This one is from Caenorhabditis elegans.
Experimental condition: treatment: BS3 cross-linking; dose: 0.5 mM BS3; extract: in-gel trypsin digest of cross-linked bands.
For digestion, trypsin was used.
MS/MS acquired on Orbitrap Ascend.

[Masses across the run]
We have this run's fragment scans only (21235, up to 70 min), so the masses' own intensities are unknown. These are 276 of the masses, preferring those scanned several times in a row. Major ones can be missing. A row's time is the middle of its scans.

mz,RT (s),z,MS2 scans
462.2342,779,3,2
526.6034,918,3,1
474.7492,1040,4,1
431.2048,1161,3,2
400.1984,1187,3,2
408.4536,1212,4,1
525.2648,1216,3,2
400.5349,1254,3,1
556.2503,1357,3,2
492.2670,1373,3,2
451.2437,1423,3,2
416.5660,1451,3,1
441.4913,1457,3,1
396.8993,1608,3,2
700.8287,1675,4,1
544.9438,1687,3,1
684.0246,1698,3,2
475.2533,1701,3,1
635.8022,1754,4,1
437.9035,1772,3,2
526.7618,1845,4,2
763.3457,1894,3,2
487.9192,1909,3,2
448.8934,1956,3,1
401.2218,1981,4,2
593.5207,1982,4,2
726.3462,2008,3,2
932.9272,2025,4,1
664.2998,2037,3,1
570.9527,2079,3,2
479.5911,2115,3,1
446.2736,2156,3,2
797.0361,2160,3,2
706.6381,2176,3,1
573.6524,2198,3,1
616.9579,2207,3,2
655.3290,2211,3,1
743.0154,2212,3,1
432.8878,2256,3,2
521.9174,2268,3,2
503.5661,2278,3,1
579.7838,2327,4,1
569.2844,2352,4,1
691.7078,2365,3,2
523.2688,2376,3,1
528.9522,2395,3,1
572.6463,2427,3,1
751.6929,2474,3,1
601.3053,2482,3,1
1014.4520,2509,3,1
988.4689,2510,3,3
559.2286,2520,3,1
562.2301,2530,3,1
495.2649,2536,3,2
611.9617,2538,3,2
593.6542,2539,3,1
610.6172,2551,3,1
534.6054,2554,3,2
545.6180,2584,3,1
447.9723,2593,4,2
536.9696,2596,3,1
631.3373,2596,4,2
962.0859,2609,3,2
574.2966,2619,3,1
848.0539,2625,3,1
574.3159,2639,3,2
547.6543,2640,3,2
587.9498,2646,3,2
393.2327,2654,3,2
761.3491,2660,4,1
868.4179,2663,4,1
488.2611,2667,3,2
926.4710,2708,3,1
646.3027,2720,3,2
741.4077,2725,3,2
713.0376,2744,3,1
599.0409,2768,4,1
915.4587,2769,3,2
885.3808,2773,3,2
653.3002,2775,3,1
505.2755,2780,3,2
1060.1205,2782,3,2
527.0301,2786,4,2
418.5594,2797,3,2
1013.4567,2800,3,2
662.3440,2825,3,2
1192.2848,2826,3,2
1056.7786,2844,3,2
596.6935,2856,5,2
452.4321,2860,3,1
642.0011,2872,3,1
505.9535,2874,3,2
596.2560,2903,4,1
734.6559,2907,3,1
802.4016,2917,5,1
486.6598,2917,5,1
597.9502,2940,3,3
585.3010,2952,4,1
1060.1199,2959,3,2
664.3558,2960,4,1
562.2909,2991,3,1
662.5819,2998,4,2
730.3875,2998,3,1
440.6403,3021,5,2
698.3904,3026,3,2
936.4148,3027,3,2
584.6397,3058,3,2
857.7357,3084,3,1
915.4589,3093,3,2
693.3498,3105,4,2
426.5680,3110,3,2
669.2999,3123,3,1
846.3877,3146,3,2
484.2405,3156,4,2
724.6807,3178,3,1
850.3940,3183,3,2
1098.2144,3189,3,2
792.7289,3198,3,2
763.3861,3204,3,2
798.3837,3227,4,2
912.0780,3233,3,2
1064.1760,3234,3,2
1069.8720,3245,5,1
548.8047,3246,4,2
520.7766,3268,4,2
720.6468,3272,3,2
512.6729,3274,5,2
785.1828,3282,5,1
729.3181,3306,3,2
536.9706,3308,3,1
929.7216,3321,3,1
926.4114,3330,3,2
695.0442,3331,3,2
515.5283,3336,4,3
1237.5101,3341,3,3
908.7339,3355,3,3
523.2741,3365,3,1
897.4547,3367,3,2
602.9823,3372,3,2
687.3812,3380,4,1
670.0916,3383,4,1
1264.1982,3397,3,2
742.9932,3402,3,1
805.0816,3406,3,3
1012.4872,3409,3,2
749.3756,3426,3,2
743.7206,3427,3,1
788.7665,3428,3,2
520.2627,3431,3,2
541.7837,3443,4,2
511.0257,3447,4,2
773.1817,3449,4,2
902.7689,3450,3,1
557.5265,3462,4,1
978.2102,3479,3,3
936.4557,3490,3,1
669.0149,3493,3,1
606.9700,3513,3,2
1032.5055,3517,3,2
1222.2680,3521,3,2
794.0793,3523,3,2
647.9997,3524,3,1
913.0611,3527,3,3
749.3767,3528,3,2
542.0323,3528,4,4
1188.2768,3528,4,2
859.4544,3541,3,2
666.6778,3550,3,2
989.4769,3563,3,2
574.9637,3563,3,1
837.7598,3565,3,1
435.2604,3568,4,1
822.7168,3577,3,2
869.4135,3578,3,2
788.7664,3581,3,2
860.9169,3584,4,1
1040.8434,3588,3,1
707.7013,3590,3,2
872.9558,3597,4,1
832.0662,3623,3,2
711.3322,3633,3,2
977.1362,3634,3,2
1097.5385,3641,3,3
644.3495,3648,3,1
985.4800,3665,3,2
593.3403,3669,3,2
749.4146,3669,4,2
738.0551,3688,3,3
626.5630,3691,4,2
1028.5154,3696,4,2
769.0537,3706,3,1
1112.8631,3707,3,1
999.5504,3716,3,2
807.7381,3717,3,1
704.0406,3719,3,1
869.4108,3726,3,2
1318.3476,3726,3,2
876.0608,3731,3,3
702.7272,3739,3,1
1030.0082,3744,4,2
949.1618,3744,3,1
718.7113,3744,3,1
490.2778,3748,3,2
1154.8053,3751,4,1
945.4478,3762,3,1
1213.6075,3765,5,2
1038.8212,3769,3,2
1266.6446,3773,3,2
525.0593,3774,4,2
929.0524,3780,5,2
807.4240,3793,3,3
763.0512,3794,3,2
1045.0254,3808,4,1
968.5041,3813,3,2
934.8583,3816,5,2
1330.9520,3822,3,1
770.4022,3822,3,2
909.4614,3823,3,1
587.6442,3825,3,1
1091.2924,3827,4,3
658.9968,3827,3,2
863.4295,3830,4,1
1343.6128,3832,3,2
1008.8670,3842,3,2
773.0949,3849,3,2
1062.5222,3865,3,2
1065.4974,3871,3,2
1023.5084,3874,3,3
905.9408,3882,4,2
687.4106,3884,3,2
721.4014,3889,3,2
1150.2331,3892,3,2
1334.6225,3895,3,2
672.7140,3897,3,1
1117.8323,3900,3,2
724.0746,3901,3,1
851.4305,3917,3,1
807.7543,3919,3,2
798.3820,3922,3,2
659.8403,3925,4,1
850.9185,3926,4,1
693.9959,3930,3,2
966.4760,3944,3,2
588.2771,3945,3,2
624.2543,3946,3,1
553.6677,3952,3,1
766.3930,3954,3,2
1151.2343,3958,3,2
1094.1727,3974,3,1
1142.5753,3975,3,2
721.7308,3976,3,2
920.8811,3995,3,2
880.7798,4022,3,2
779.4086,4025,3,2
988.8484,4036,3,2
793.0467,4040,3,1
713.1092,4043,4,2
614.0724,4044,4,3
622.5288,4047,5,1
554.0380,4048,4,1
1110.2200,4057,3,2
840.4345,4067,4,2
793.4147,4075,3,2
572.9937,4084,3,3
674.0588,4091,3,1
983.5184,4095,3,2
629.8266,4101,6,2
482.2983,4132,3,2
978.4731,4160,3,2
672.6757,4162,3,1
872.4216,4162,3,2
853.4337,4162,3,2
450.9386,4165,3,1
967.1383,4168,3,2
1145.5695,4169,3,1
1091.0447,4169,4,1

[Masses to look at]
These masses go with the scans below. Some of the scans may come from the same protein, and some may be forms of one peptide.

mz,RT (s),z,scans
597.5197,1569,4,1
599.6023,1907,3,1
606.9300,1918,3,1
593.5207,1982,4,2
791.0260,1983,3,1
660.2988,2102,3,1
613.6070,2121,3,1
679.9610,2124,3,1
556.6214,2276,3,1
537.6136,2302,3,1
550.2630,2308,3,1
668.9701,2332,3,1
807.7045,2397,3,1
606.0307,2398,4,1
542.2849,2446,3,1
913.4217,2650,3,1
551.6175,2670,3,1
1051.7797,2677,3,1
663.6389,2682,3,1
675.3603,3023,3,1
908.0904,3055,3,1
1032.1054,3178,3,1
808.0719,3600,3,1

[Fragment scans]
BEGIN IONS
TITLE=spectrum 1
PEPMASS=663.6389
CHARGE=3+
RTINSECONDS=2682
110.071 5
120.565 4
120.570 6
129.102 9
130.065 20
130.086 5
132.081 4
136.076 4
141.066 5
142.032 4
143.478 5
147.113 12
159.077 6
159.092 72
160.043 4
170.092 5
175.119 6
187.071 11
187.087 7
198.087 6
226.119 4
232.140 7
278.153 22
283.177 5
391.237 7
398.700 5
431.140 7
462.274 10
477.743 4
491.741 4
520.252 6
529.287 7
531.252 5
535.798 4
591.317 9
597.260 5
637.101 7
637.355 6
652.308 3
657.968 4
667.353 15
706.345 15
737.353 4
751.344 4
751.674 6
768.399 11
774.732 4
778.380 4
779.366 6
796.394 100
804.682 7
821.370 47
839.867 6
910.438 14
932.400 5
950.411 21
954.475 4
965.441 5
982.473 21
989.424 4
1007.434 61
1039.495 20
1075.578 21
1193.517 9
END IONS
Rank 1: [+26.0157]-NGIRAEEWGEDDEAIMK
Confidence: fairly confident, 85%
Alternatives: anything else (doubtful, 15%)
From: Condensin complex subunit dpy-26 (dpy-26, G5EGE9)
Fragment matches:
y1	147.113
y2	278.153
y3	391.237
y4	462.274
y5	591.317
y6	706.345
y7	821.370
y8	950.411
y9	1007.434
y10	1193.517
y10++	597.260
y14++	839.867
b1	141.066
b2	198.087
b6	667.353
b7	796.394
b7++	398.700
b8	982.473
b8++	491.741
b9	1039.495
b9++	520.252
y1-H2O	129.102
y1-NH3	130.086
y8-H2O	932.400
y9-H2O	989.424
b7-H2O	778.380
b7-NH3	779.366
b8-NH3	965.441
a2	170.092
a3	283.177
a7	768.399
a8	954.475
precursor-NH3+++	657.968
internal GE-CO	159.077
internal GE	187.071
internal DDEA	431.140
imm(W)	159.092

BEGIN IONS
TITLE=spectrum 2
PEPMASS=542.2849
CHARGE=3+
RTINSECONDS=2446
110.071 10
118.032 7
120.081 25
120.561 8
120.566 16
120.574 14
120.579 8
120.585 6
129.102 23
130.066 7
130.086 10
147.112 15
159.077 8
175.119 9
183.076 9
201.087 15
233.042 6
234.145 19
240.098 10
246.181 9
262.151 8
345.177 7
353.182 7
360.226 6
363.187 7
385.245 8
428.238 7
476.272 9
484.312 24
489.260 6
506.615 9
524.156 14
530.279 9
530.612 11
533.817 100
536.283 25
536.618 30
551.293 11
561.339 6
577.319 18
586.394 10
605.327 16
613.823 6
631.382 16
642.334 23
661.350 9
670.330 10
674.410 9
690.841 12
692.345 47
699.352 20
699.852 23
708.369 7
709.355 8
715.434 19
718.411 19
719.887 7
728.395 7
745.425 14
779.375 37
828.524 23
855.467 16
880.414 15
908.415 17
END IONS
Rank 1: KLE[+14.0157]VFNTSDTLESK
Confidence: fairly confident, 85%
Alternatives: anything else (doubtful, 15%)
From: Condensin complex subunit dpy-26 (dpy-26, G5EGE9)
Fragment matches:
y1	147.112
y2	234.145
y3	363.187
y4	476.272
y5	577.319
y6	692.345
y7	779.375
b3	385.245
b4	484.312
b5	631.382
b6	745.425
y1-H2O	129.102
y1-NH3	130.086
y3-H2O	345.177
b6-NH3	728.395
precursor-H2O+++	536.283
imm(F)	120.081
precursor-H2O+++ isotope	536.618

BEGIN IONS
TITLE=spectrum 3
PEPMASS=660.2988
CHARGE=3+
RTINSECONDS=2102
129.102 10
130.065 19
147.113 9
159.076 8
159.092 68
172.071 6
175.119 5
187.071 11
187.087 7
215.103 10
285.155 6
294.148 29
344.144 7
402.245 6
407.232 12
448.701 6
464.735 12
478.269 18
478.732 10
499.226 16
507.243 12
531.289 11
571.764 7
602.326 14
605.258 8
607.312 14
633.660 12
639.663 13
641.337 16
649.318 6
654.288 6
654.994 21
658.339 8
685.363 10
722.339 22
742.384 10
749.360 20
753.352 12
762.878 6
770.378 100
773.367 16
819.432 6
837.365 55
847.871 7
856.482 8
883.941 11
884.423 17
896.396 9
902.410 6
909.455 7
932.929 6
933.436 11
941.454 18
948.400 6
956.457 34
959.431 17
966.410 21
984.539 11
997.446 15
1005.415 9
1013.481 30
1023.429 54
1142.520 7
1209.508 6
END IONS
Rank 1: NGIRAEEWGEDDEAIM[+15.9949]K
Confidence: confident, 99%
From: Condensin complex subunit dpy-26 (dpy-26, G5EGE9)
Fragment matches:
y1	147.113
y2	294.148
y3	407.232
y4	478.269
y5	607.312
y6	722.339
y7	837.365
y8	966.410
y9	1023.429
y10	1209.508
y10++	605.258
y14++	847.871
y16++	932.929
b2	172.071
b3	285.155
b6	641.337
b7	770.378
b8	956.457
b8++	478.732
b9	1013.481
b9++	507.243
b10	1142.520
b10++	571.764
y1-H2O	129.102
y6-CH4SO	658.339
y7-CH4SO	773.367
y8-CH4SO	902.410
y8-H2O	948.400
y9-CH4SO	959.431
y9-H2O	1005.415
b7-NH3	753.352
a7	742.384
internal GE-CO	159.076
internal GE	187.071
imm(W)	159.092
y16++ isotope	933.436
Likely interfering peptide: VDELKGTLQTM[+15.9949]M[+15.9949]AENIR, charge 3, m/z 661.00; its peaks: y1 175.119, b2 215.103, b3 344.144, y3 402.245, y4 531.289, y5 602.326, y6 749.360, b8 856.482, y7 896.396, b9 984.539, y8 997.446

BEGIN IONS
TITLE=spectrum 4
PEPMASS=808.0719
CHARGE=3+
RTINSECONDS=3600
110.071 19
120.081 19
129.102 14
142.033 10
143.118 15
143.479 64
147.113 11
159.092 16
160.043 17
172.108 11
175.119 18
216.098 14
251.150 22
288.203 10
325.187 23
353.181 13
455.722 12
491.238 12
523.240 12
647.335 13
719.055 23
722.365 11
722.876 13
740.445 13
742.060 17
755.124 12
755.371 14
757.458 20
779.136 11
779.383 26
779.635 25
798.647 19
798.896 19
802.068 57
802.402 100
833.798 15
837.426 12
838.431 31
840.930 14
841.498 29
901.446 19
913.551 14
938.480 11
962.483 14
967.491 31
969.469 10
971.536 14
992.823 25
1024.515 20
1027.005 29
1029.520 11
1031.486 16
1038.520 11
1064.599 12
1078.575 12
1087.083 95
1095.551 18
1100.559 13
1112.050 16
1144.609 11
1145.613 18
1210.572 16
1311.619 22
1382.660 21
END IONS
Rank 1: QAGIEGWIK[+57.0215]ATDAWTNYDVVK
Confidence: leaning, 75%
Alternatives: anything else (doubtful, 25%)
From: Condensin complex subunit dpy-26 (dpy-26, G5EGE9), if the peptide is right
Fragment matches:
y1	147.113
y7	838.431
y8	1024.515
y9	1095.551
y10	1210.572
y11	1311.619
y12	1382.660
y14++	840.930
y16++	962.483
y17++	1027.005
y19++	1112.050
y1-H2O	129.102
b4-NH3	353.181
b8-H2O	837.426
a2	172.108
precursor-H2O+++	802.068
precursor-NH3+++	802.402
imm(W)	159.092

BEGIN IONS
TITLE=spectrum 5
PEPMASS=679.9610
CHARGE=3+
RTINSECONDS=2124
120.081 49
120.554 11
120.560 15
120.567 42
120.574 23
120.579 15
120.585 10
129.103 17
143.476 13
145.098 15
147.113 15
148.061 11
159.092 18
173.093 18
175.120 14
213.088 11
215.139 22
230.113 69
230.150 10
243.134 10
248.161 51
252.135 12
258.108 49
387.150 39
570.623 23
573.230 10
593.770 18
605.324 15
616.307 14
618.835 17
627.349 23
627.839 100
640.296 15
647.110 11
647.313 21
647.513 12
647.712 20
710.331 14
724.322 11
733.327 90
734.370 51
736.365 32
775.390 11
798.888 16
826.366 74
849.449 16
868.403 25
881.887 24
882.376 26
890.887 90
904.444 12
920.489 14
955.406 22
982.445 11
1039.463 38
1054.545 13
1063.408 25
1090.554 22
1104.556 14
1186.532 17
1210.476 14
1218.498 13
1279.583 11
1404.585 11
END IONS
Rank 1: [+57.0215]-AEEWGEDDEAIMKNDTK
Confidence: leaning, 75%
Alternatives: AE[+57.0215]EWGEDDEAIMKNDTK (doubtful, 10%); anything else (doubtful, 15%)
From: Condensin complex subunit dpy-26 (dpy-26, G5EGE9)
Fragment matches (top candidate):
y1	147.113
y2	248.161
y5	605.324
y6	736.365
y7	849.449
y8	920.489
y11	1279.583
y11++	640.296
y13++	733.327
y14++	826.366
y15++	890.887
y16++	955.406
b2	258.108
b3	387.150
b4	573.230
y1-H2O	129.103
y2-H2O	230.150
y3-H2O++	173.093
y13-H2O++	724.322
y15-H2O++	881.887
y15-NH3++	882.376
a2	230.113
imm(W)	159.092

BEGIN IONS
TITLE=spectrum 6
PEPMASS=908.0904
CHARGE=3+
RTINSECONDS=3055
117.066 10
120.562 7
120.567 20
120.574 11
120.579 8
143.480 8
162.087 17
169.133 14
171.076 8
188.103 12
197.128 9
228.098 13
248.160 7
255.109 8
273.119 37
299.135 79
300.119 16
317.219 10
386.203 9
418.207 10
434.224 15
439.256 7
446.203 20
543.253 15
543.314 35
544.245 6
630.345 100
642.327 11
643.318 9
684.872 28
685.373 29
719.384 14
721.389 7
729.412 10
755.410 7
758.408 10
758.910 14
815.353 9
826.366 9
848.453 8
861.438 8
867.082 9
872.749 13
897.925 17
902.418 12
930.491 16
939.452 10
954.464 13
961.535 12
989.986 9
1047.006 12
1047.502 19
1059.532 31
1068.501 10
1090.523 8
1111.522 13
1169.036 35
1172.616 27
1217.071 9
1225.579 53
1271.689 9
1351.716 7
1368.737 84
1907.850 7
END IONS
Rank 1: [+57.0215]-SQLDENAIDEQESYRNMVPEIGK
Confidence: doubtful, 30%
Alternatives: anything else (leaning, 70%)
From: Condensin complex subunit dpy-26 (dpy-26, G5EGE9), if the peptide is right
Fragment matches:
y3	317.219
y5	543.314
y15++	897.925
y16++	954.464
y17++	989.986
y18++	1047.006
y19++	1111.522
y20++	1169.036
y21++	1225.579
b2	273.119
b3	386.203
b7	815.353
y7-H2O	755.410
y21-NH3++	1217.071
b2-H2O	255.109
a1	117.066
precursor-NH3+++	902.418
internal VPEI	439.256
y18++ isotope	1047.502

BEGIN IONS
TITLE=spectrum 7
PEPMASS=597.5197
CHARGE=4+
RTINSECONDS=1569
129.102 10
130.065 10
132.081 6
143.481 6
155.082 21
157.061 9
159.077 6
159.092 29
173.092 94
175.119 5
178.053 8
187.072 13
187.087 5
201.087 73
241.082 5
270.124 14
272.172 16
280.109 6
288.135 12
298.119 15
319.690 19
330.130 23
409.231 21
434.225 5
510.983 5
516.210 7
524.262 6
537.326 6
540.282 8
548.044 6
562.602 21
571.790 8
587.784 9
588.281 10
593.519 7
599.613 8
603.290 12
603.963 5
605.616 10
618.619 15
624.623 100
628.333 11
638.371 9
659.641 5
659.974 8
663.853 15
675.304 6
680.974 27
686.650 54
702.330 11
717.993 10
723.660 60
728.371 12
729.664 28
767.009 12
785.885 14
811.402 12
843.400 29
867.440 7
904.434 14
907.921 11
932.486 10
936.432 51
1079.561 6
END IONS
Rank 1: AEEWGEDDEAIM[+15.9949]KNDTKHPR
Confidence: confident, 99%
From: Condensin complex subunit dpy-26 (dpy-26, G5EGE9)
Fragment matches:
y1	175.119
y2	272.172
y3	409.231
y4	537.326
y5	638.371
y5++	319.690
y7	867.440
y7++	434.225
y9++	571.790
y10++	628.333
y11++	663.853
y12++	728.371
y13++	785.885
y13+++	524.262
y14++	843.400
y14+++	562.602
y15++	907.921
y15+++	605.616
y16++	936.432
y16+++	624.623
y17+++	686.650
y18+++	729.664
b2	201.087
b3	330.130
b4	516.210
y14-CH4SO++	811.402
y16-CH4SO++	904.434
a2	173.092
internal GE-CO	159.077
internal GE	187.072
imm(W)	159.092

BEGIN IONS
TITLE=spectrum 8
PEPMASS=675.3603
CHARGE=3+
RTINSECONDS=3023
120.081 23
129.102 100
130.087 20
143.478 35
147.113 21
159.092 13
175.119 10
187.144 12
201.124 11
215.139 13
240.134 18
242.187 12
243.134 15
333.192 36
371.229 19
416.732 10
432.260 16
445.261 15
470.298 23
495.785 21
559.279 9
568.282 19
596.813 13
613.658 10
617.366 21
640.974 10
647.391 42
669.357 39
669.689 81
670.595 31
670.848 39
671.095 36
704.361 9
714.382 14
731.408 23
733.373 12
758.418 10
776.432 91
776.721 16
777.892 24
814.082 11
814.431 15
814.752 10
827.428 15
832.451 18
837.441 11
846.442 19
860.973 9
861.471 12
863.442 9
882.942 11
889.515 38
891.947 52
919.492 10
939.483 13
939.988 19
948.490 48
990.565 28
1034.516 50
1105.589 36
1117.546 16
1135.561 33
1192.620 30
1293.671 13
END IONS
Rank 1: KLEVFNTSDTLESKVWK
Confidence: confident, 99%
From: Condensin complex subunit dpy-26 (dpy-26, G5EGE9)
Fragment matches:
y1	147.113
y2	333.192
y3	432.260
y5	647.391
y6	776.432
y7	889.515
y7++	445.261
y8	990.565
y8++	495.785
y9	1105.589
y10	1192.620
y10++	596.813
y11	1293.671
y12++	704.361
y13++	777.892
y14++	827.428
y15++	891.947
y16++	948.490
b2	242.187
b3	371.229
b4	470.298
b5	617.366
b6	731.408
b7	832.451
b7++	416.732
b8	919.492
b9	1034.516
b10	1135.561
b10++	568.282
b15++	846.442
b16++	939.483
y1-H2O	129.102
y1-NH3	130.087
y6-H2O	758.418
y15-H2O++	882.942
b6-NH3	714.382
b10-H2O	1117.546
b10-H2O++	559.279
b15-H2O++	837.441
precursor-H2O+++	669.357
precursor-NH3+++	669.689
internal TL-CO	187.144
internal TL	215.139
internal LE	243.134
imm(F)	120.081
imm(W)	159.092
b16++ isotope	939.988

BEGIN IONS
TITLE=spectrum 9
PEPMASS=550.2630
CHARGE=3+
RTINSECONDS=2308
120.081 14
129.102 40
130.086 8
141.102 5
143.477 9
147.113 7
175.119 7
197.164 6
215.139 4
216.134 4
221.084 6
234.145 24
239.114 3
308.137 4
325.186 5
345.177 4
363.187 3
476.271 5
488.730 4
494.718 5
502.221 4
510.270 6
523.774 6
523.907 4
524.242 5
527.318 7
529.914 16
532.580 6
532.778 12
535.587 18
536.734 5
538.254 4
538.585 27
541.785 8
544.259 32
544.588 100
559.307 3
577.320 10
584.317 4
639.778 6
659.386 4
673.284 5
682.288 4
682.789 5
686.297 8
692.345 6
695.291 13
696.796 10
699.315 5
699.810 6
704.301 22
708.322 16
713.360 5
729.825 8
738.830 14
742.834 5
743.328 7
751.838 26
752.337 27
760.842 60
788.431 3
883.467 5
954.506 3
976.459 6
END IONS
Compared with scan 2, the neutral mass is about 23.93 Da heavier. Recurring here: scan 2's y1, y2, y3, y4 and y5.
Rank 1: KLEVFNTSDTLESK, carrying a calcium ion in place of two protons (+37.947 Da) at an undetermined site
Confidence: fairly confident, 90%
From: Condensin complex subunit dpy-26 (dpy-26, G5EGE9)
Fragment matches:
y1	147.113
y2	234.145
y3	363.187
y4	476.271
y5	577.320
y11++	639.778
y12++	704.301
y13++	760.842
b9++	536.734
b12++	708.322
b13++	751.838
y1-H2O	129.102
y1-NH3	130.086
y2-H2O	216.134
y3-H2O	345.177
y5-H2O	559.307
y12-H2O++	695.291
b12-H2O++	699.315
b12-NH3++	699.810
b13-H2O++	742.834
b13-NH3++	743.328
precursor-H2O+++	544.259
precursor-NH3+++	544.588
internal TL	215.139
imm(F)	120.081
b13++ isotope	752.337

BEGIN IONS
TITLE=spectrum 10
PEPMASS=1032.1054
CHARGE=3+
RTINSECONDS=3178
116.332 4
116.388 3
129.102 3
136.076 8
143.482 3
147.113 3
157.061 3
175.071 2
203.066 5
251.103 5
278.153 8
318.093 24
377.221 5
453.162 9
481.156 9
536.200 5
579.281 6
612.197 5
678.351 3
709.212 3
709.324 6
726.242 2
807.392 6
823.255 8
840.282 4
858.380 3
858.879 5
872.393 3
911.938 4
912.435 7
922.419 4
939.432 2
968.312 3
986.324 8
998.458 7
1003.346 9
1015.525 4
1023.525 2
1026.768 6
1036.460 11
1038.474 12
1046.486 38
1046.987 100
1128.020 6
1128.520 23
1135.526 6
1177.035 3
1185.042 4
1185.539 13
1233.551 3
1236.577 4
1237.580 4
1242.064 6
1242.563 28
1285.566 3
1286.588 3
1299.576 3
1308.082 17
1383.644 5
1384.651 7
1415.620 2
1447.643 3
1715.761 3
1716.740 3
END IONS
Rank 1: SDDYMNNYPGDRPADFTVNDEVSDVMK
Confidence: confident, 99%
From: Condensin complex subunit dpy-26 (dpy-26, G5EGE9)
Fragment matches:
y1	147.113
y2	278.153
y3	377.221
y5	579.281
y6	678.351
y7	807.392
y8	922.419
y9	1036.460
y10	1135.526
y11	1236.577
y12	1383.644
y16++	911.938
y19++	1046.486
y20++	1128.020
y21++	1185.042
y22++	1242.064
b2	203.066
b3	318.093
b4	481.156
b5	612.197
b6	726.242
b7	840.282
b8	1003.346
y1-H2O	129.102
y22-NH3++	1233.551
b6-NH3	709.212
b7-NH3	823.255
b8-NH3	986.324
a2	175.071
a4	453.162
imm(Y)	136.076
y16++ isotope	912.435
y11 isotope	1237.580
y12 isotope	1384.651

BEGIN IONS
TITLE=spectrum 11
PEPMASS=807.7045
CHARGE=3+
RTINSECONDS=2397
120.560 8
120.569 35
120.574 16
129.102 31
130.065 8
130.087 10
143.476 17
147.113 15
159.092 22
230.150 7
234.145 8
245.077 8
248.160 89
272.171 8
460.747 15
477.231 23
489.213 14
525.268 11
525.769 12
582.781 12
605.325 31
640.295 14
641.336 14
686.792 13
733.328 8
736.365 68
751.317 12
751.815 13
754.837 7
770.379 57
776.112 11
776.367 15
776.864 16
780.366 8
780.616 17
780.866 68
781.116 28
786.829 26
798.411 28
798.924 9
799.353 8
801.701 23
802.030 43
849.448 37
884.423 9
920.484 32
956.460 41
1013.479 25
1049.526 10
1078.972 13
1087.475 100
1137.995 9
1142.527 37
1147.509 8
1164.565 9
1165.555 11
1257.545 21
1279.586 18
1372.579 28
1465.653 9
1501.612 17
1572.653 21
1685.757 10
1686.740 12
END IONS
Compared with scan 3, this peptide measures about 442.22 Da heavier. Recurring here: that scan's b6, b7, b8, b9, b10 and y1. Moved by the same mass: scan 3's y2 to 736.365 (y6 here), y3 to 849.448 (y7 here), y4 to 920.484 (y8 here), y5 to 1049.526 (y9 here), y6 to 1164.565 (y10 here).
Rank 1: NGIRAEEWGEDDEAIMKNDTK
Confidence: confident, 98%
From: Condensin complex subunit dpy-26 (dpy-26, G5EGE9)
Fragment matches:
y1	147.113
y2	248.160
y4	477.231
y5	605.325
y6	736.365
y7	849.448
y8	920.484
y8++	460.747
y9	1049.526
y9++	525.268
y10	1164.565
y10++	582.781
y11	1279.586
y11++	640.295
y13	1465.653
y13++	733.328
b6	641.336
b7	770.379
b8	956.460
b9	1013.479
b10	1142.527
b11	1257.545
b12	1372.579
b12++	686.792
b13	1501.612
b13++	751.317
b14	1572.653
b14++	786.829
b15	1685.757
b19++	1087.475
b20++	1137.995
y1-H2O	129.102
y1-NH3	130.087
y2-H2O	230.150
b19-NH3++	1078.972
precursor-H2O+++	801.701
precursor-NH3+++	802.030
internal ED	245.077
internal MKND	489.213
imm(W)	159.092
y9++ isotope	525.769
b13++ isotope	751.815

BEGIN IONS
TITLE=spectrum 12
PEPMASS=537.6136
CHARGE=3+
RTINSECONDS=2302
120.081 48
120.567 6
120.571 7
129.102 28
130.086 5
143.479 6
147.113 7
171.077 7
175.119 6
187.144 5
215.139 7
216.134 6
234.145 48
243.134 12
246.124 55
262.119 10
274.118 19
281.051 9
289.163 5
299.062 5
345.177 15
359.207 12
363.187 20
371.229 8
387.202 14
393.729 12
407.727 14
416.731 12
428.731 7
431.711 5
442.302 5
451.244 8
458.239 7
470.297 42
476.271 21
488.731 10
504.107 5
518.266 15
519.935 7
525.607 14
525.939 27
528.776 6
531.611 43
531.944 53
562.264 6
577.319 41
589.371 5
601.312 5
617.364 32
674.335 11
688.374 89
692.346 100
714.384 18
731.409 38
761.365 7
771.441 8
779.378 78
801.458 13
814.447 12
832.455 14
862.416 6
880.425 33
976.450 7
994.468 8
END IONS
Against scan 2, this peptide measures about 14.01 Da lighter. Recurring here: scan 2's y1, y2, y3, y4, y5, y6 and y7. Shifted by that mass: that scan's b3 to 371.229, b4 to 470.297, b5 to 617.364, b6 to 731.409.
Rank 1: KLEVFNTSDTLESK
Confidence: confident, 99%
From: Condensin complex subunit dpy-26 (dpy-26, G5EGE9)
Fragment matches:
y1	147.113
y2	234.145
y3	363.187
y4	476.271
y5	577.319
y5++	289.163
y6	692.346
y7	779.378
y8	880.425
y9	994.468
b3	371.229
b4	470.297
b5	617.364
b6	731.409
b7	832.455
b7++	416.731
y1-H2O	129.102
y1-NH3	130.086
y2-H2O	216.134
y3-H2O	345.177
y6-H2O	674.335
y7-H2O	761.365
y8-H2O	862.416
y8-H2O++	431.711
y9-H2O	976.450
y9-H2O++	488.731
y10-H2O++	562.264
b6-NH3	714.384
b7-H2O	814.447
b7-H2O++	407.727
b8-H2O++	451.244
a4	442.302
a5	589.371
precursor-H2O+++	531.611
precursor-NH3+++	531.944
internal TL-CO	187.144
internal TL	215.139
internal LE	243.134
internal FN	262.119
imm(F)	120.081

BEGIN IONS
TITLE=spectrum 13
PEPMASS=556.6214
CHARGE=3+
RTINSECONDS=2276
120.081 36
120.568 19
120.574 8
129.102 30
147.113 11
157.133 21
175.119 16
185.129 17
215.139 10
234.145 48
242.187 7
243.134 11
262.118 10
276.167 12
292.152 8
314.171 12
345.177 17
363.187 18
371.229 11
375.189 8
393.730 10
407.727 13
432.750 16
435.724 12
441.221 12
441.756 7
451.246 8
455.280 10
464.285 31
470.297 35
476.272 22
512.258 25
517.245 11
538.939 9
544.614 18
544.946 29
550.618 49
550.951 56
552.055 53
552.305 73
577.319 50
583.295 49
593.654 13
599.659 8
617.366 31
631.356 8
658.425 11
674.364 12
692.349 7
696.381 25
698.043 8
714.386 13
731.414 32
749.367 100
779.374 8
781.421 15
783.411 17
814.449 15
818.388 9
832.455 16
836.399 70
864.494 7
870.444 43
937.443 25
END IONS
Relative to scan 12, this peptide measures about 57.02 Da heavier. Shared peaks include scan 12's b5, b6, b7, y1, y2, y3, y4 and y5. Moved by the same mass: scan 12's y6 to 749.367, y7 to 836.399, y8 to 937.443.
Rank 1: KLEVFNTSD[+57.0215]TLESK
Confidence: fairly confident, 90%
From: Condensin complex subunit dpy-26 (dpy-26, G5EGE9)
Fragment matches:
y1	147.113
y2	234.145
y3	363.187
y4	476.272
y5	577.319
y6	749.367
y6++	375.189
y7	836.399
y8	937.443
b2	242.187
b3	371.229
b4	470.297
b5	617.366
b6	731.414
b7	832.455
y1-H2O	129.102
y3-H2O	345.177
y7-H2O	818.388
y9-H2O++	517.245
b6-NH3	714.386
b7-H2O	814.449
b7-H2O++	407.727
b8-H2O++	451.246
precursor-H2O+++	550.618
precursor-NH3+++	550.951
internal TL	215.139
internal LE	243.134
internal FN	262.118
imm(F)	120.081

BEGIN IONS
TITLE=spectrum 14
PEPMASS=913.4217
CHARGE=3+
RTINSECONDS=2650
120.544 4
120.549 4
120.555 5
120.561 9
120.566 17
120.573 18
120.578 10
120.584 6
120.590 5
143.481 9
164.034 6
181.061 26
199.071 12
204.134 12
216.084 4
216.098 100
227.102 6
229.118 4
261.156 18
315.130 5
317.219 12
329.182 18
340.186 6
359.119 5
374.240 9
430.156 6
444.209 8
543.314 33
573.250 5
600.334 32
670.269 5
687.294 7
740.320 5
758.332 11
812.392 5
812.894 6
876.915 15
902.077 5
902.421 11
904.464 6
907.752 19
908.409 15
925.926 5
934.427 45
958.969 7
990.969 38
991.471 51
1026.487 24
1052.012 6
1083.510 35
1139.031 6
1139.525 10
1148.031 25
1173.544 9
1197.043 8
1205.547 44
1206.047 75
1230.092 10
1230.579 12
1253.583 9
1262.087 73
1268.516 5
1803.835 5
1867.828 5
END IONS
Rank 1: SQLDENAIDEQESYRNM[+15.9949]VPEIGK[+57.0215]
Confidence: tentative, 50%
Alternatives: SQLDENAIDEQESYRNM[+15.9949]VPE[+57.0215]IGK (doubtful, 10%); SQLDENAIDEQE[+57.0215]SYRNM[+15.9949]VPEIGK (doubtful, 10%); anything else (doubtful, 30%)
From: Condensin complex subunit dpy-26 (dpy-26, G5EGE9), if the peptide is right
Fragment matches (top candidate):
y1	204.134
y2	261.156
y3	374.240
y5	600.334
y13++	812.392
y14++	876.915
y15++	934.427
y16++	990.969
y17++	1026.487
y18++	1083.510
y19++	1148.031
y20++	1205.547
y21++	1262.087
b2	216.098
b3	329.182
b4	444.209
b5	573.250
b6	687.294
b7	758.332
y16-CH4SO++	958.969
y19-H2O++	1139.031
y19-NH3++	1139.525
y20-CH4SO++	1173.544
y21-CH4SO++	1230.092
y21-NH3++	1253.583
b2-NH3	199.071
b6-NH3	670.269
b7-H2O	740.320
precursor-NH3+++	907.752
internal PE	227.102
internal LD	229.118
internal ENA	315.130
internal PEI	340.186
internal DEN	359.119
internal DENA	430.156
y13++ isotope	812.894
y16++ isotope	991.471
y20++ isotope	1206.047

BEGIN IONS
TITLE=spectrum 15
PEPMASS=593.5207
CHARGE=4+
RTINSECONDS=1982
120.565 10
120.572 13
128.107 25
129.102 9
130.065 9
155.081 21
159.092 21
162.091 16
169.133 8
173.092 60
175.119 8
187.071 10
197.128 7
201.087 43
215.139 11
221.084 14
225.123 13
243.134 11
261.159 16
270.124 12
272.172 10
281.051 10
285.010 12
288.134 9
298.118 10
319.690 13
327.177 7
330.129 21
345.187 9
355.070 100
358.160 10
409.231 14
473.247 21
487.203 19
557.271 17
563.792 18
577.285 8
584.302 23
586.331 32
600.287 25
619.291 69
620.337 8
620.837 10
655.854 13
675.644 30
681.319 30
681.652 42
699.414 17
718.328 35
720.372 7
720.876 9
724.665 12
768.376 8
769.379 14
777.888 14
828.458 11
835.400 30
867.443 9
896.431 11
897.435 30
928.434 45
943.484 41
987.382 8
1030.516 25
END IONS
Compared with scan 7, this peptide measures about 16.00 Da lighter. The peaks in common include scan 7's b2, b3, y1, y2, y3, y5++ and y7. Moved by the same mass, divided by the ion's charge: scan 7's y9++ to 563.792, y10++ to 620.337, y11++ to 655.854, y12++ to 720.372, y13++ to 777.888.
Rank 1: AEEWGEDDEAIMKNDTKHPR
Confidence: confident, 99%
From: Condensin complex subunit dpy-26 (dpy-26, G5EGE9)
Fragment matches:
y1	175.119
y2	272.172
y3	409.231
y5++	319.690
y7	867.443
y9++	563.792
y10++	620.337
y11++	655.854
y12++	720.372
y13++	777.888
y14++	835.400
y14+++	557.271
y15+++	600.287
y16++	928.434
y16+++	619.291
y17+++	681.319
b2	201.087
b3	330.129
y13-NH3++	769.379
a2	173.092
imm(W)	159.092
y10++ isotope	620.837
y17+++ isotope	681.652
y12++ isotope	720.876

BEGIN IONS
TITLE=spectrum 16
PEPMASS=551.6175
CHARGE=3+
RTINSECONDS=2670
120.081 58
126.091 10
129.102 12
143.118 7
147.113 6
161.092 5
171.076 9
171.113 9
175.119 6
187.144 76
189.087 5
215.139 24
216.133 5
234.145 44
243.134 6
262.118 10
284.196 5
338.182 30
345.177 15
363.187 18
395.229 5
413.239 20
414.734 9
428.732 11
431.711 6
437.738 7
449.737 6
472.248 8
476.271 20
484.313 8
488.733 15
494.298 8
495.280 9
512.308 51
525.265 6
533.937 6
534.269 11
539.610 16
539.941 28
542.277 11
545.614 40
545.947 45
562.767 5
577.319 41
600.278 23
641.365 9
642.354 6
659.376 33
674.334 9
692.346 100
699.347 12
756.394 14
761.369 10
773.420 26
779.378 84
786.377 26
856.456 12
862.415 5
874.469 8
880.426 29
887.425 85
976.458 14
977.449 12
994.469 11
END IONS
Relative to scan 13, this peptide measures about 15.01 Da lighter. Shared peaks include that scan's y1, y2, y3, y4 and y5.
Rank 1: [+42.0106]-KLEVFNTSDTLESK
Confidence: fairly confident, 90%
From: Condensin complex subunit dpy-26 (dpy-26, G5EGE9)
Fragment matches:
y1	147.113
y2	234.145
y3	363.187
y4	476.271
y5	577.319
y6	692.346
y7	779.378
y8	880.426
y9	994.469
b1	171.113
b2	284.196
b3	413.239
b4	512.308
b5	659.376
b6	773.420
b7	874.469
b7++	437.738
y1-H2O	129.102
y2-H2O	216.133
y3-H2O	345.177
y6-H2O	674.334
y7-H2O	761.369
y8-H2O	862.415
y8-H2O++	431.711
y9-H2O	976.458
y9-NH3	977.449
y9-H2O++	488.733
b3-H2O	395.229
b4-H2O	494.298
b4-NH3	495.280
b5-H2O	641.365
b5-NH3	642.354
b6-NH3	756.394
b7-H2O	856.456
b7-H2O++	428.732
b8-H2O++	472.248
a1	143.118
a4	484.313
precursor-H2O+++	545.614
precursor-NH3+++	545.947
internal TS-CO	161.092
internal TS-H2O	171.076
internal TL-CO	187.144
internal TS	189.087
internal TL	215.139
internal LE	243.134
internal FN	262.118
imm(F)	120.081

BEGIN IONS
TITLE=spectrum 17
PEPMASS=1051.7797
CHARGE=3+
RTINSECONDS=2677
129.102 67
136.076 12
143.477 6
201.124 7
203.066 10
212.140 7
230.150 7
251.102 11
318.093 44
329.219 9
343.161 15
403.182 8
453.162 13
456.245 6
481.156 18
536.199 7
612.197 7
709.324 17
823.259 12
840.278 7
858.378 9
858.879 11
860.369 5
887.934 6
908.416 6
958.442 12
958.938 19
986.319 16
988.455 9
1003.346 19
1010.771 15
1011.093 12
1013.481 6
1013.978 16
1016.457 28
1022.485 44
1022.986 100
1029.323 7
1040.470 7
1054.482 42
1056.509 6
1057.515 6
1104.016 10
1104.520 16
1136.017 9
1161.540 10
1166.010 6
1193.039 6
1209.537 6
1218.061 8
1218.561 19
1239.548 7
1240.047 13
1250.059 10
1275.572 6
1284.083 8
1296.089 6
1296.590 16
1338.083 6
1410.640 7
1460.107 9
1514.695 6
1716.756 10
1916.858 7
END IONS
Rank 1: unidentified

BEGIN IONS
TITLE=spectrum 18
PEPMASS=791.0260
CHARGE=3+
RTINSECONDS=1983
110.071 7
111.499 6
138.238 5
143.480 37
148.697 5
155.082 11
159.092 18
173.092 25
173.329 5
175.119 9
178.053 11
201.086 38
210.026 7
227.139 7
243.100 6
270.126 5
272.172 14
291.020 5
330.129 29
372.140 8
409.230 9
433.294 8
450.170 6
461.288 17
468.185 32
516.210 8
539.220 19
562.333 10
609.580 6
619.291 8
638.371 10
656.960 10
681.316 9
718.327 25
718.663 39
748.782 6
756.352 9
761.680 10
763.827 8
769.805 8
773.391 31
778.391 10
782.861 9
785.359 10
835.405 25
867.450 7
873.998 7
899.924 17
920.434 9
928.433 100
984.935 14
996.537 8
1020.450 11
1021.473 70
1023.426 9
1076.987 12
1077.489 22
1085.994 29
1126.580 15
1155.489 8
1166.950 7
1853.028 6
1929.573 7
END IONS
The same neutral mass as scan 15, in a different charge state and at about the same time. The peaks in common include that scan's b3, y1, y2, y3, y7, y14++, y16++ and y17+++.
Rank 1: AEEWGEDDEAIMKNDTKHPR
Confidence: confident, 99%
From: Condensin complex subunit dpy-26 (dpy-26, G5EGE9)
Fragment matches:
y1	175.119
y2	272.172
y3	409.230
y5	638.371
y7	867.450
y9	1126.580
y14++	835.405
y15++	899.924
y16++	928.433
y17++	1021.473
y17+++	681.316
y18++	1085.994
b2	201.086
b3	330.129
b4	516.210
y18-H2O++	1076.987
y18-NH3++	1077.489
a2	173.092
imm(H)	110.071
imm(W)	159.092

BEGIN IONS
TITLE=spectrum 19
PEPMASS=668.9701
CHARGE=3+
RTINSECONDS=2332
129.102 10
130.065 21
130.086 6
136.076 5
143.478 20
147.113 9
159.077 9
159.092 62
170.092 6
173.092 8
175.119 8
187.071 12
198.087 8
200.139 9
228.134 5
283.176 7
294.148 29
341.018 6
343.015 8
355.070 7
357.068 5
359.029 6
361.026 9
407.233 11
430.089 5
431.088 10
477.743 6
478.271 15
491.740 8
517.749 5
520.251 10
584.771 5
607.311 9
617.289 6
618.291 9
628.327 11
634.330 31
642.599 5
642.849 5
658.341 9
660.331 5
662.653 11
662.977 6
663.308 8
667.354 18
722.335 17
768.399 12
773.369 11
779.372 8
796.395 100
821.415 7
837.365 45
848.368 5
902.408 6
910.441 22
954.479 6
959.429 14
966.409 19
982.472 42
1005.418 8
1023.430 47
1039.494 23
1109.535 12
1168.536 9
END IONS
Against scan 1, this peptide measures about 15.99 Da heavier. Recurring here: scan 1's b2, b6, b7, b8, b8++, b9, b9++ and y1. Moved by the same mass: that scan's y2 to 294.148, y3 to 407.233, y4 to 478.271, y5 to 607.311, y6 to 722.335.
Rank 1: [+26.0157]-NGIRAEEWGEDDEAIM[+15.9949]K
Confidence: leaning, 75%
Alternatives: anything else (doubtful, 25%)
From: Condensin complex subunit dpy-26 (dpy-26, G5EGE9), if the peptide is right
Fragment matches:
y1	147.113
y2	294.148
y3	407.233
y4	478.271
y5	607.311
y6	722.335
y7	837.365
y8	966.409
y9	1023.430
b2	198.087
b6	667.354
b7	796.395
b8	982.472
b8++	491.740
b9	1039.494
b9++	520.251
b10	1168.536
b10++	584.771
y1-H2O	129.102
y1-NH3	130.086
y6-CH4SO	658.341
y7-CH4SO	773.369
y8-CH4SO	902.408
y9-CH4SO	959.429
y9-H2O	1005.418
b7-NH3	779.372
a2	170.092
a3	283.176
a7	768.399
a8	954.479
internal GE-CO	159.077
internal GE	187.071
imm(W)	159.092

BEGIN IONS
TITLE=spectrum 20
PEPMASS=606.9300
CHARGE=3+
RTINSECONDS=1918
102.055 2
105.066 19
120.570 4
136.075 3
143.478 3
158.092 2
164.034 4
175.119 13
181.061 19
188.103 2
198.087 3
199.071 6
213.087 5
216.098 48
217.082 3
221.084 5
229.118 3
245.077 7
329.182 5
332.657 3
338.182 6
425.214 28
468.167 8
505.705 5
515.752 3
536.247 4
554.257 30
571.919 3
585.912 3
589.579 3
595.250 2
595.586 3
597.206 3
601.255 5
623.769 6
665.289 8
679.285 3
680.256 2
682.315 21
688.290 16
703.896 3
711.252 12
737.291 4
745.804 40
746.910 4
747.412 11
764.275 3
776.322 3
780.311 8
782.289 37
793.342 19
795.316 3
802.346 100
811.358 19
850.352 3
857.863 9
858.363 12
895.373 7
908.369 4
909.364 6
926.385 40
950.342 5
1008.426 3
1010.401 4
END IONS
Rank 1: SQLDENAIDEQESYR with a sodium ion in place of a proton (+21.982 Da); the site is not settled
Confidence: fairly confident, 90%
From: Condensin complex subunit dpy-26 (dpy-26, G5EGE9)
Fragment matches:
y1	175.119
y2	338.182
y3	425.214
y4	554.257
y5	682.315
y6	811.358
y7	926.385
y11++	688.290
y12++	745.804
y13++	802.346
b2	216.098
b3	329.182
b7	780.311
b9	1008.426
y1-NH3	158.092
y4-H2O	536.247
y5-NH3	665.289
y5-H2O++	332.657
y6-H2O	793.342
y7-H2O	908.369
y7-NH3	909.364
y11-H2O++	679.285
y12-NH3++	737.291
y14-NH3++	857.863
b2-H2O	198.087
b2-NH3	199.071
a2	188.103
precursor-NH3+++	601.255
internal ES	217.082
internal LD	229.118
internal DE	245.077
imm(E)	102.055
imm(Y)	136.075
y14-NH3++ isotope	858.363

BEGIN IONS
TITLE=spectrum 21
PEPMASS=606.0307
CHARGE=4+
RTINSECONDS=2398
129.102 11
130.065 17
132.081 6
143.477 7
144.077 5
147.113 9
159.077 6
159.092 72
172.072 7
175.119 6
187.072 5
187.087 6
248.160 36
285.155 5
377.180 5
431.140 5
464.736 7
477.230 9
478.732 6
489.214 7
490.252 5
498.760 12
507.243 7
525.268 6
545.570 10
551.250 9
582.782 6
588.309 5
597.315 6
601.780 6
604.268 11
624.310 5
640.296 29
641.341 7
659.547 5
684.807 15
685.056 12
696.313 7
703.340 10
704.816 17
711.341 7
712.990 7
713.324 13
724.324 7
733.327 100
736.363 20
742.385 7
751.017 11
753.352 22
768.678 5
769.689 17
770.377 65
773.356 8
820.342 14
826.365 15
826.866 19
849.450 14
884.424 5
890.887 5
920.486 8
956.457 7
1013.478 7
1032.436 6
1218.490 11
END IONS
Same neutral mass as scan 11, at another charge and at about the same time. The peaks in common include that scan's y4, y6, y7, y8, y9++, y10++, y11++ and y13++.
Rank 1: NGIRAEEWGEDDEAIMKNDTK
Confidence: confident, 99%
From: Condensin complex subunit dpy-26 (dpy-26, G5EGE9)
Fragment matches:
y1	147.113
y2	248.160
y4	477.230
y6	736.363
y7	849.450
y8	920.486
y9++	525.268
y10++	582.782
y11++	640.296
y12++	704.816
y13++	733.327
y14++	826.365
y14+++	551.250
y15++	890.887
y18+++	712.990
y20+++	769.689
b2	172.072
b3	285.155
b6	641.341
b7	770.377
b8	956.457
b8++	478.732
b9	1013.478
b9++	507.243
y1-H2O	129.102
y13-H2O++	724.324
b6-NH3	624.310
b7-NH3	753.352
b7-NH3++	377.180
a2	144.077
a7	742.385
internal GE-CO	159.077
internal GE	187.072
internal DDEA	431.140
internal MKND	489.214
imm(W)	159.092
y18+++ isotope	713.324
y14++ isotope	826.866

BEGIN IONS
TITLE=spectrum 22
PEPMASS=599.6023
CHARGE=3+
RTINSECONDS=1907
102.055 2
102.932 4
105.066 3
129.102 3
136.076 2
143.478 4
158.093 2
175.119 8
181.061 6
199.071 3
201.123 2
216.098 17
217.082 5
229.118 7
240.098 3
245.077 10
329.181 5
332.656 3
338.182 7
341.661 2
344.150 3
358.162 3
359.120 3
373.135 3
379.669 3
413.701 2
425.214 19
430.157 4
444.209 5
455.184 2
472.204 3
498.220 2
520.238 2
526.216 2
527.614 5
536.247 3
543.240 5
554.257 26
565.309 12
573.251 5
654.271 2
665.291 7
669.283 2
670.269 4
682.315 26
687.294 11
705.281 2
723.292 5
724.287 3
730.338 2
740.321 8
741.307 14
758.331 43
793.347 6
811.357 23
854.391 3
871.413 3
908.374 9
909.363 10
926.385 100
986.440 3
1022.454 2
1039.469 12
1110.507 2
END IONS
Compared with scan 20, the neutral mass is about 21.98 Da lighter. Recurring here: that scan's b3, y1, y2, y3, y4, y5, y6 and y7. Moved by the same mass: that scan's b7 to 758.331, b9 to 986.440.
Rank 1: SQLDENAIDEQESYR
Confidence: confident, 99%
From: Condensin complex subunit dpy-26 (dpy-26, G5EGE9)
Fragment matches:
y1	175.119
y2	338.182
y3	425.214
y4	554.257
y5	682.315
y5++	341.661
y6	811.357
y7	926.385
y8	1039.469
y8++	520.238
y9	1110.507
b2	216.098
b3	329.181
b4	444.209
b5	573.251
b6	687.294
b7	758.331
b8	871.413
b9	986.440
y1-NH3	158.093
y4-H2O	536.247
y5-NH3	665.291
y5-H2O++	332.656
y6-H2O	793.347
y7-H2O	908.374
y7-NH3	909.363
y7-NH3++	455.184
b2-NH3	199.071
b6-H2O	669.283
b6-NH3	670.269
b7-H2O	740.321
b7-NH3	741.307
b8-NH3	854.391
a7	730.338
internal LD-CO	201.123
internal ES	217.082
internal LD	229.118
internal DE	245.077
internal LDE	358.162
internal DEN	359.120
internal DEQ	373.135
internal DENA	430.157
internal LDEN	472.204
imm(E)	102.055
imm(Y)	136.076

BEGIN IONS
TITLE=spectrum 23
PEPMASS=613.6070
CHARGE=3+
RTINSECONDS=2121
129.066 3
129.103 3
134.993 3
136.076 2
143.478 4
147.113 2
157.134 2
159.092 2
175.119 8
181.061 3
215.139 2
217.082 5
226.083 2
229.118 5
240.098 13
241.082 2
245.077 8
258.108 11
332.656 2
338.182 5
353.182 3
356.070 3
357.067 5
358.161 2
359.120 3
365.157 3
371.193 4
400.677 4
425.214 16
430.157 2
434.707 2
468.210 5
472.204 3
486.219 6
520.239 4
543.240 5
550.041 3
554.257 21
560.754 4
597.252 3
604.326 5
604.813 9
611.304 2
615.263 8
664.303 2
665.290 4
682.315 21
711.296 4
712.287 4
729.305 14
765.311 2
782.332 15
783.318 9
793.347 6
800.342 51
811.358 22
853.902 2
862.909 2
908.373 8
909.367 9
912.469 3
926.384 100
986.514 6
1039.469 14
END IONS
Against scan 22, the neutral mass is about 42.01 Da heavier. The peaks in common include scan 22's y2, y3, y4, y5, y6, y7, y8 and y8++. Moved by the same mass: scan 22's b2 to 258.108, b3 to 371.193, b4 to 486.219, b5 to 615.263, b6 to 729.305.
Rank 1: [+42.0106]-SQLDENAIDEQESYR
Confidence: fairly confident, 90%
From: Condensin complex subunit dpy-26 (dpy-26, G5EGE9)
Fragment matches:
y1	175.119
y2	338.182
y3	425.214
y4	554.257
y5	682.315
y6	811.358
y7	926.384
y8	1039.469
y8++	520.239
b2	258.108
b3	371.193
b4	486.219
b5	615.263
b6	729.305
b7	800.342
y5-H2O	664.303
y5-NH3	665.290
y5-H2O++	332.656
y6-H2O	793.347
y7-H2O	908.373
y7-NH3	909.367
b2-H2O	240.098
b2-NH3	241.082
b3-H2O	353.182
b4-H2O	468.210
b5-H2O	597.252
b6-H2O	711.296
b7-H2O	782.332
b7-NH3	783.318
internal ES	217.082
internal LD	229.118
internal DE	245.077
internal LDE	358.161
internal DEN	359.120
internal DENA	430.157
internal LDEN	472.204
imm(Y)	136.076

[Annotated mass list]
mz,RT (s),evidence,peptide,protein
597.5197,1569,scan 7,AEEWGEDDEAIM[+15.9949]KNDTKHPR,dpy-26
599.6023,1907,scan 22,SQLDENAIDEQESYR,dpy-26
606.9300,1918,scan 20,"SQLDENAIDEQESYR and a sodium ion in place of a proton (+21.982 Da), position not fixed by the fragments",dpy-26
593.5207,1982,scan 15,AEEWGEDDEAIMKNDTKHPR,dpy-26
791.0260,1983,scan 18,AEEWGEDDEAIMKNDTKHPR,dpy-26
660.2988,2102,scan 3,NGIRAEEWGEDDEAIM[+15.9949]K,dpy-26
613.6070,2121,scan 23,[+42.0106]-SQLDENAIDEQESYR,dpy-26
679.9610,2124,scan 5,[+57.0215]-AEEWGEDDEAIMKNDTK (site uncertain),dpy-26
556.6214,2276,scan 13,KLEVFNTSD[+57.0215]TLESK,dpy-26
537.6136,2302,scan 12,KLEVFNTSDTLESK,dpy-26
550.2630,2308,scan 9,KLEVFNTSDTLESK + a calcium ion in place of two protons (+37.947 Da) (site open),dpy-26
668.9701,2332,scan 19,[+26.0157]-NGIRAEEWGEDDEAIM[+15.9949]K (uncertain),"dpy-26, if the peptide is right"
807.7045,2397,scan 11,NGIRAEEWGEDDEAIMKNDTK,dpy-26
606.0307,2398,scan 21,NGIRAEEWGEDDEAIMKNDTK,dpy-26
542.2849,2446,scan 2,KLE[+14.0157]VFNTSDTLESK,dpy-26
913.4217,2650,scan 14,SQLDENAIDEQESYRNM[+15.9949]VPEIGK[+57.0215] (uncertain),"dpy-26, if the peptide is right"
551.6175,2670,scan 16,[+42.0106]-KLEVFNTSDTLESK,dpy-26
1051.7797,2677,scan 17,unassigned,-
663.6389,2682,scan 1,[+26.0157]-NGIRAEEWGEDDEAIMK,dpy-26
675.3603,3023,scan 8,KLEVFNTSDTLESKVWK,dpy-26
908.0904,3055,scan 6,[+57.0215]-SQLDENAIDEQESYRNMVPEIGK (only a guess),"dpy-26, if the peptide is right"
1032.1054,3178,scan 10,SDDYMNNYPGDRPADFTVNDEVSDVMK,dpy-26
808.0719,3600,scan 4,QAGIEGWIK[+57.0215]ATDAWTNYDVVK (uncertain),"dpy-26, if the peptide is right"

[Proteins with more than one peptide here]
- Scans 1, 2, 3, 5, 7, 8, 9, 10, 11, 12, 13, 15, 16, 18, 20, 21, 22 and 23: 8 peptides of Condensin complex subunit dpy-26 (dpy-26, G5EGE9). These scans cover residues 484-524, 554-568 and 583-609 of its 1263 residues. Scans 4, 6, 14 and 19 may belong here too.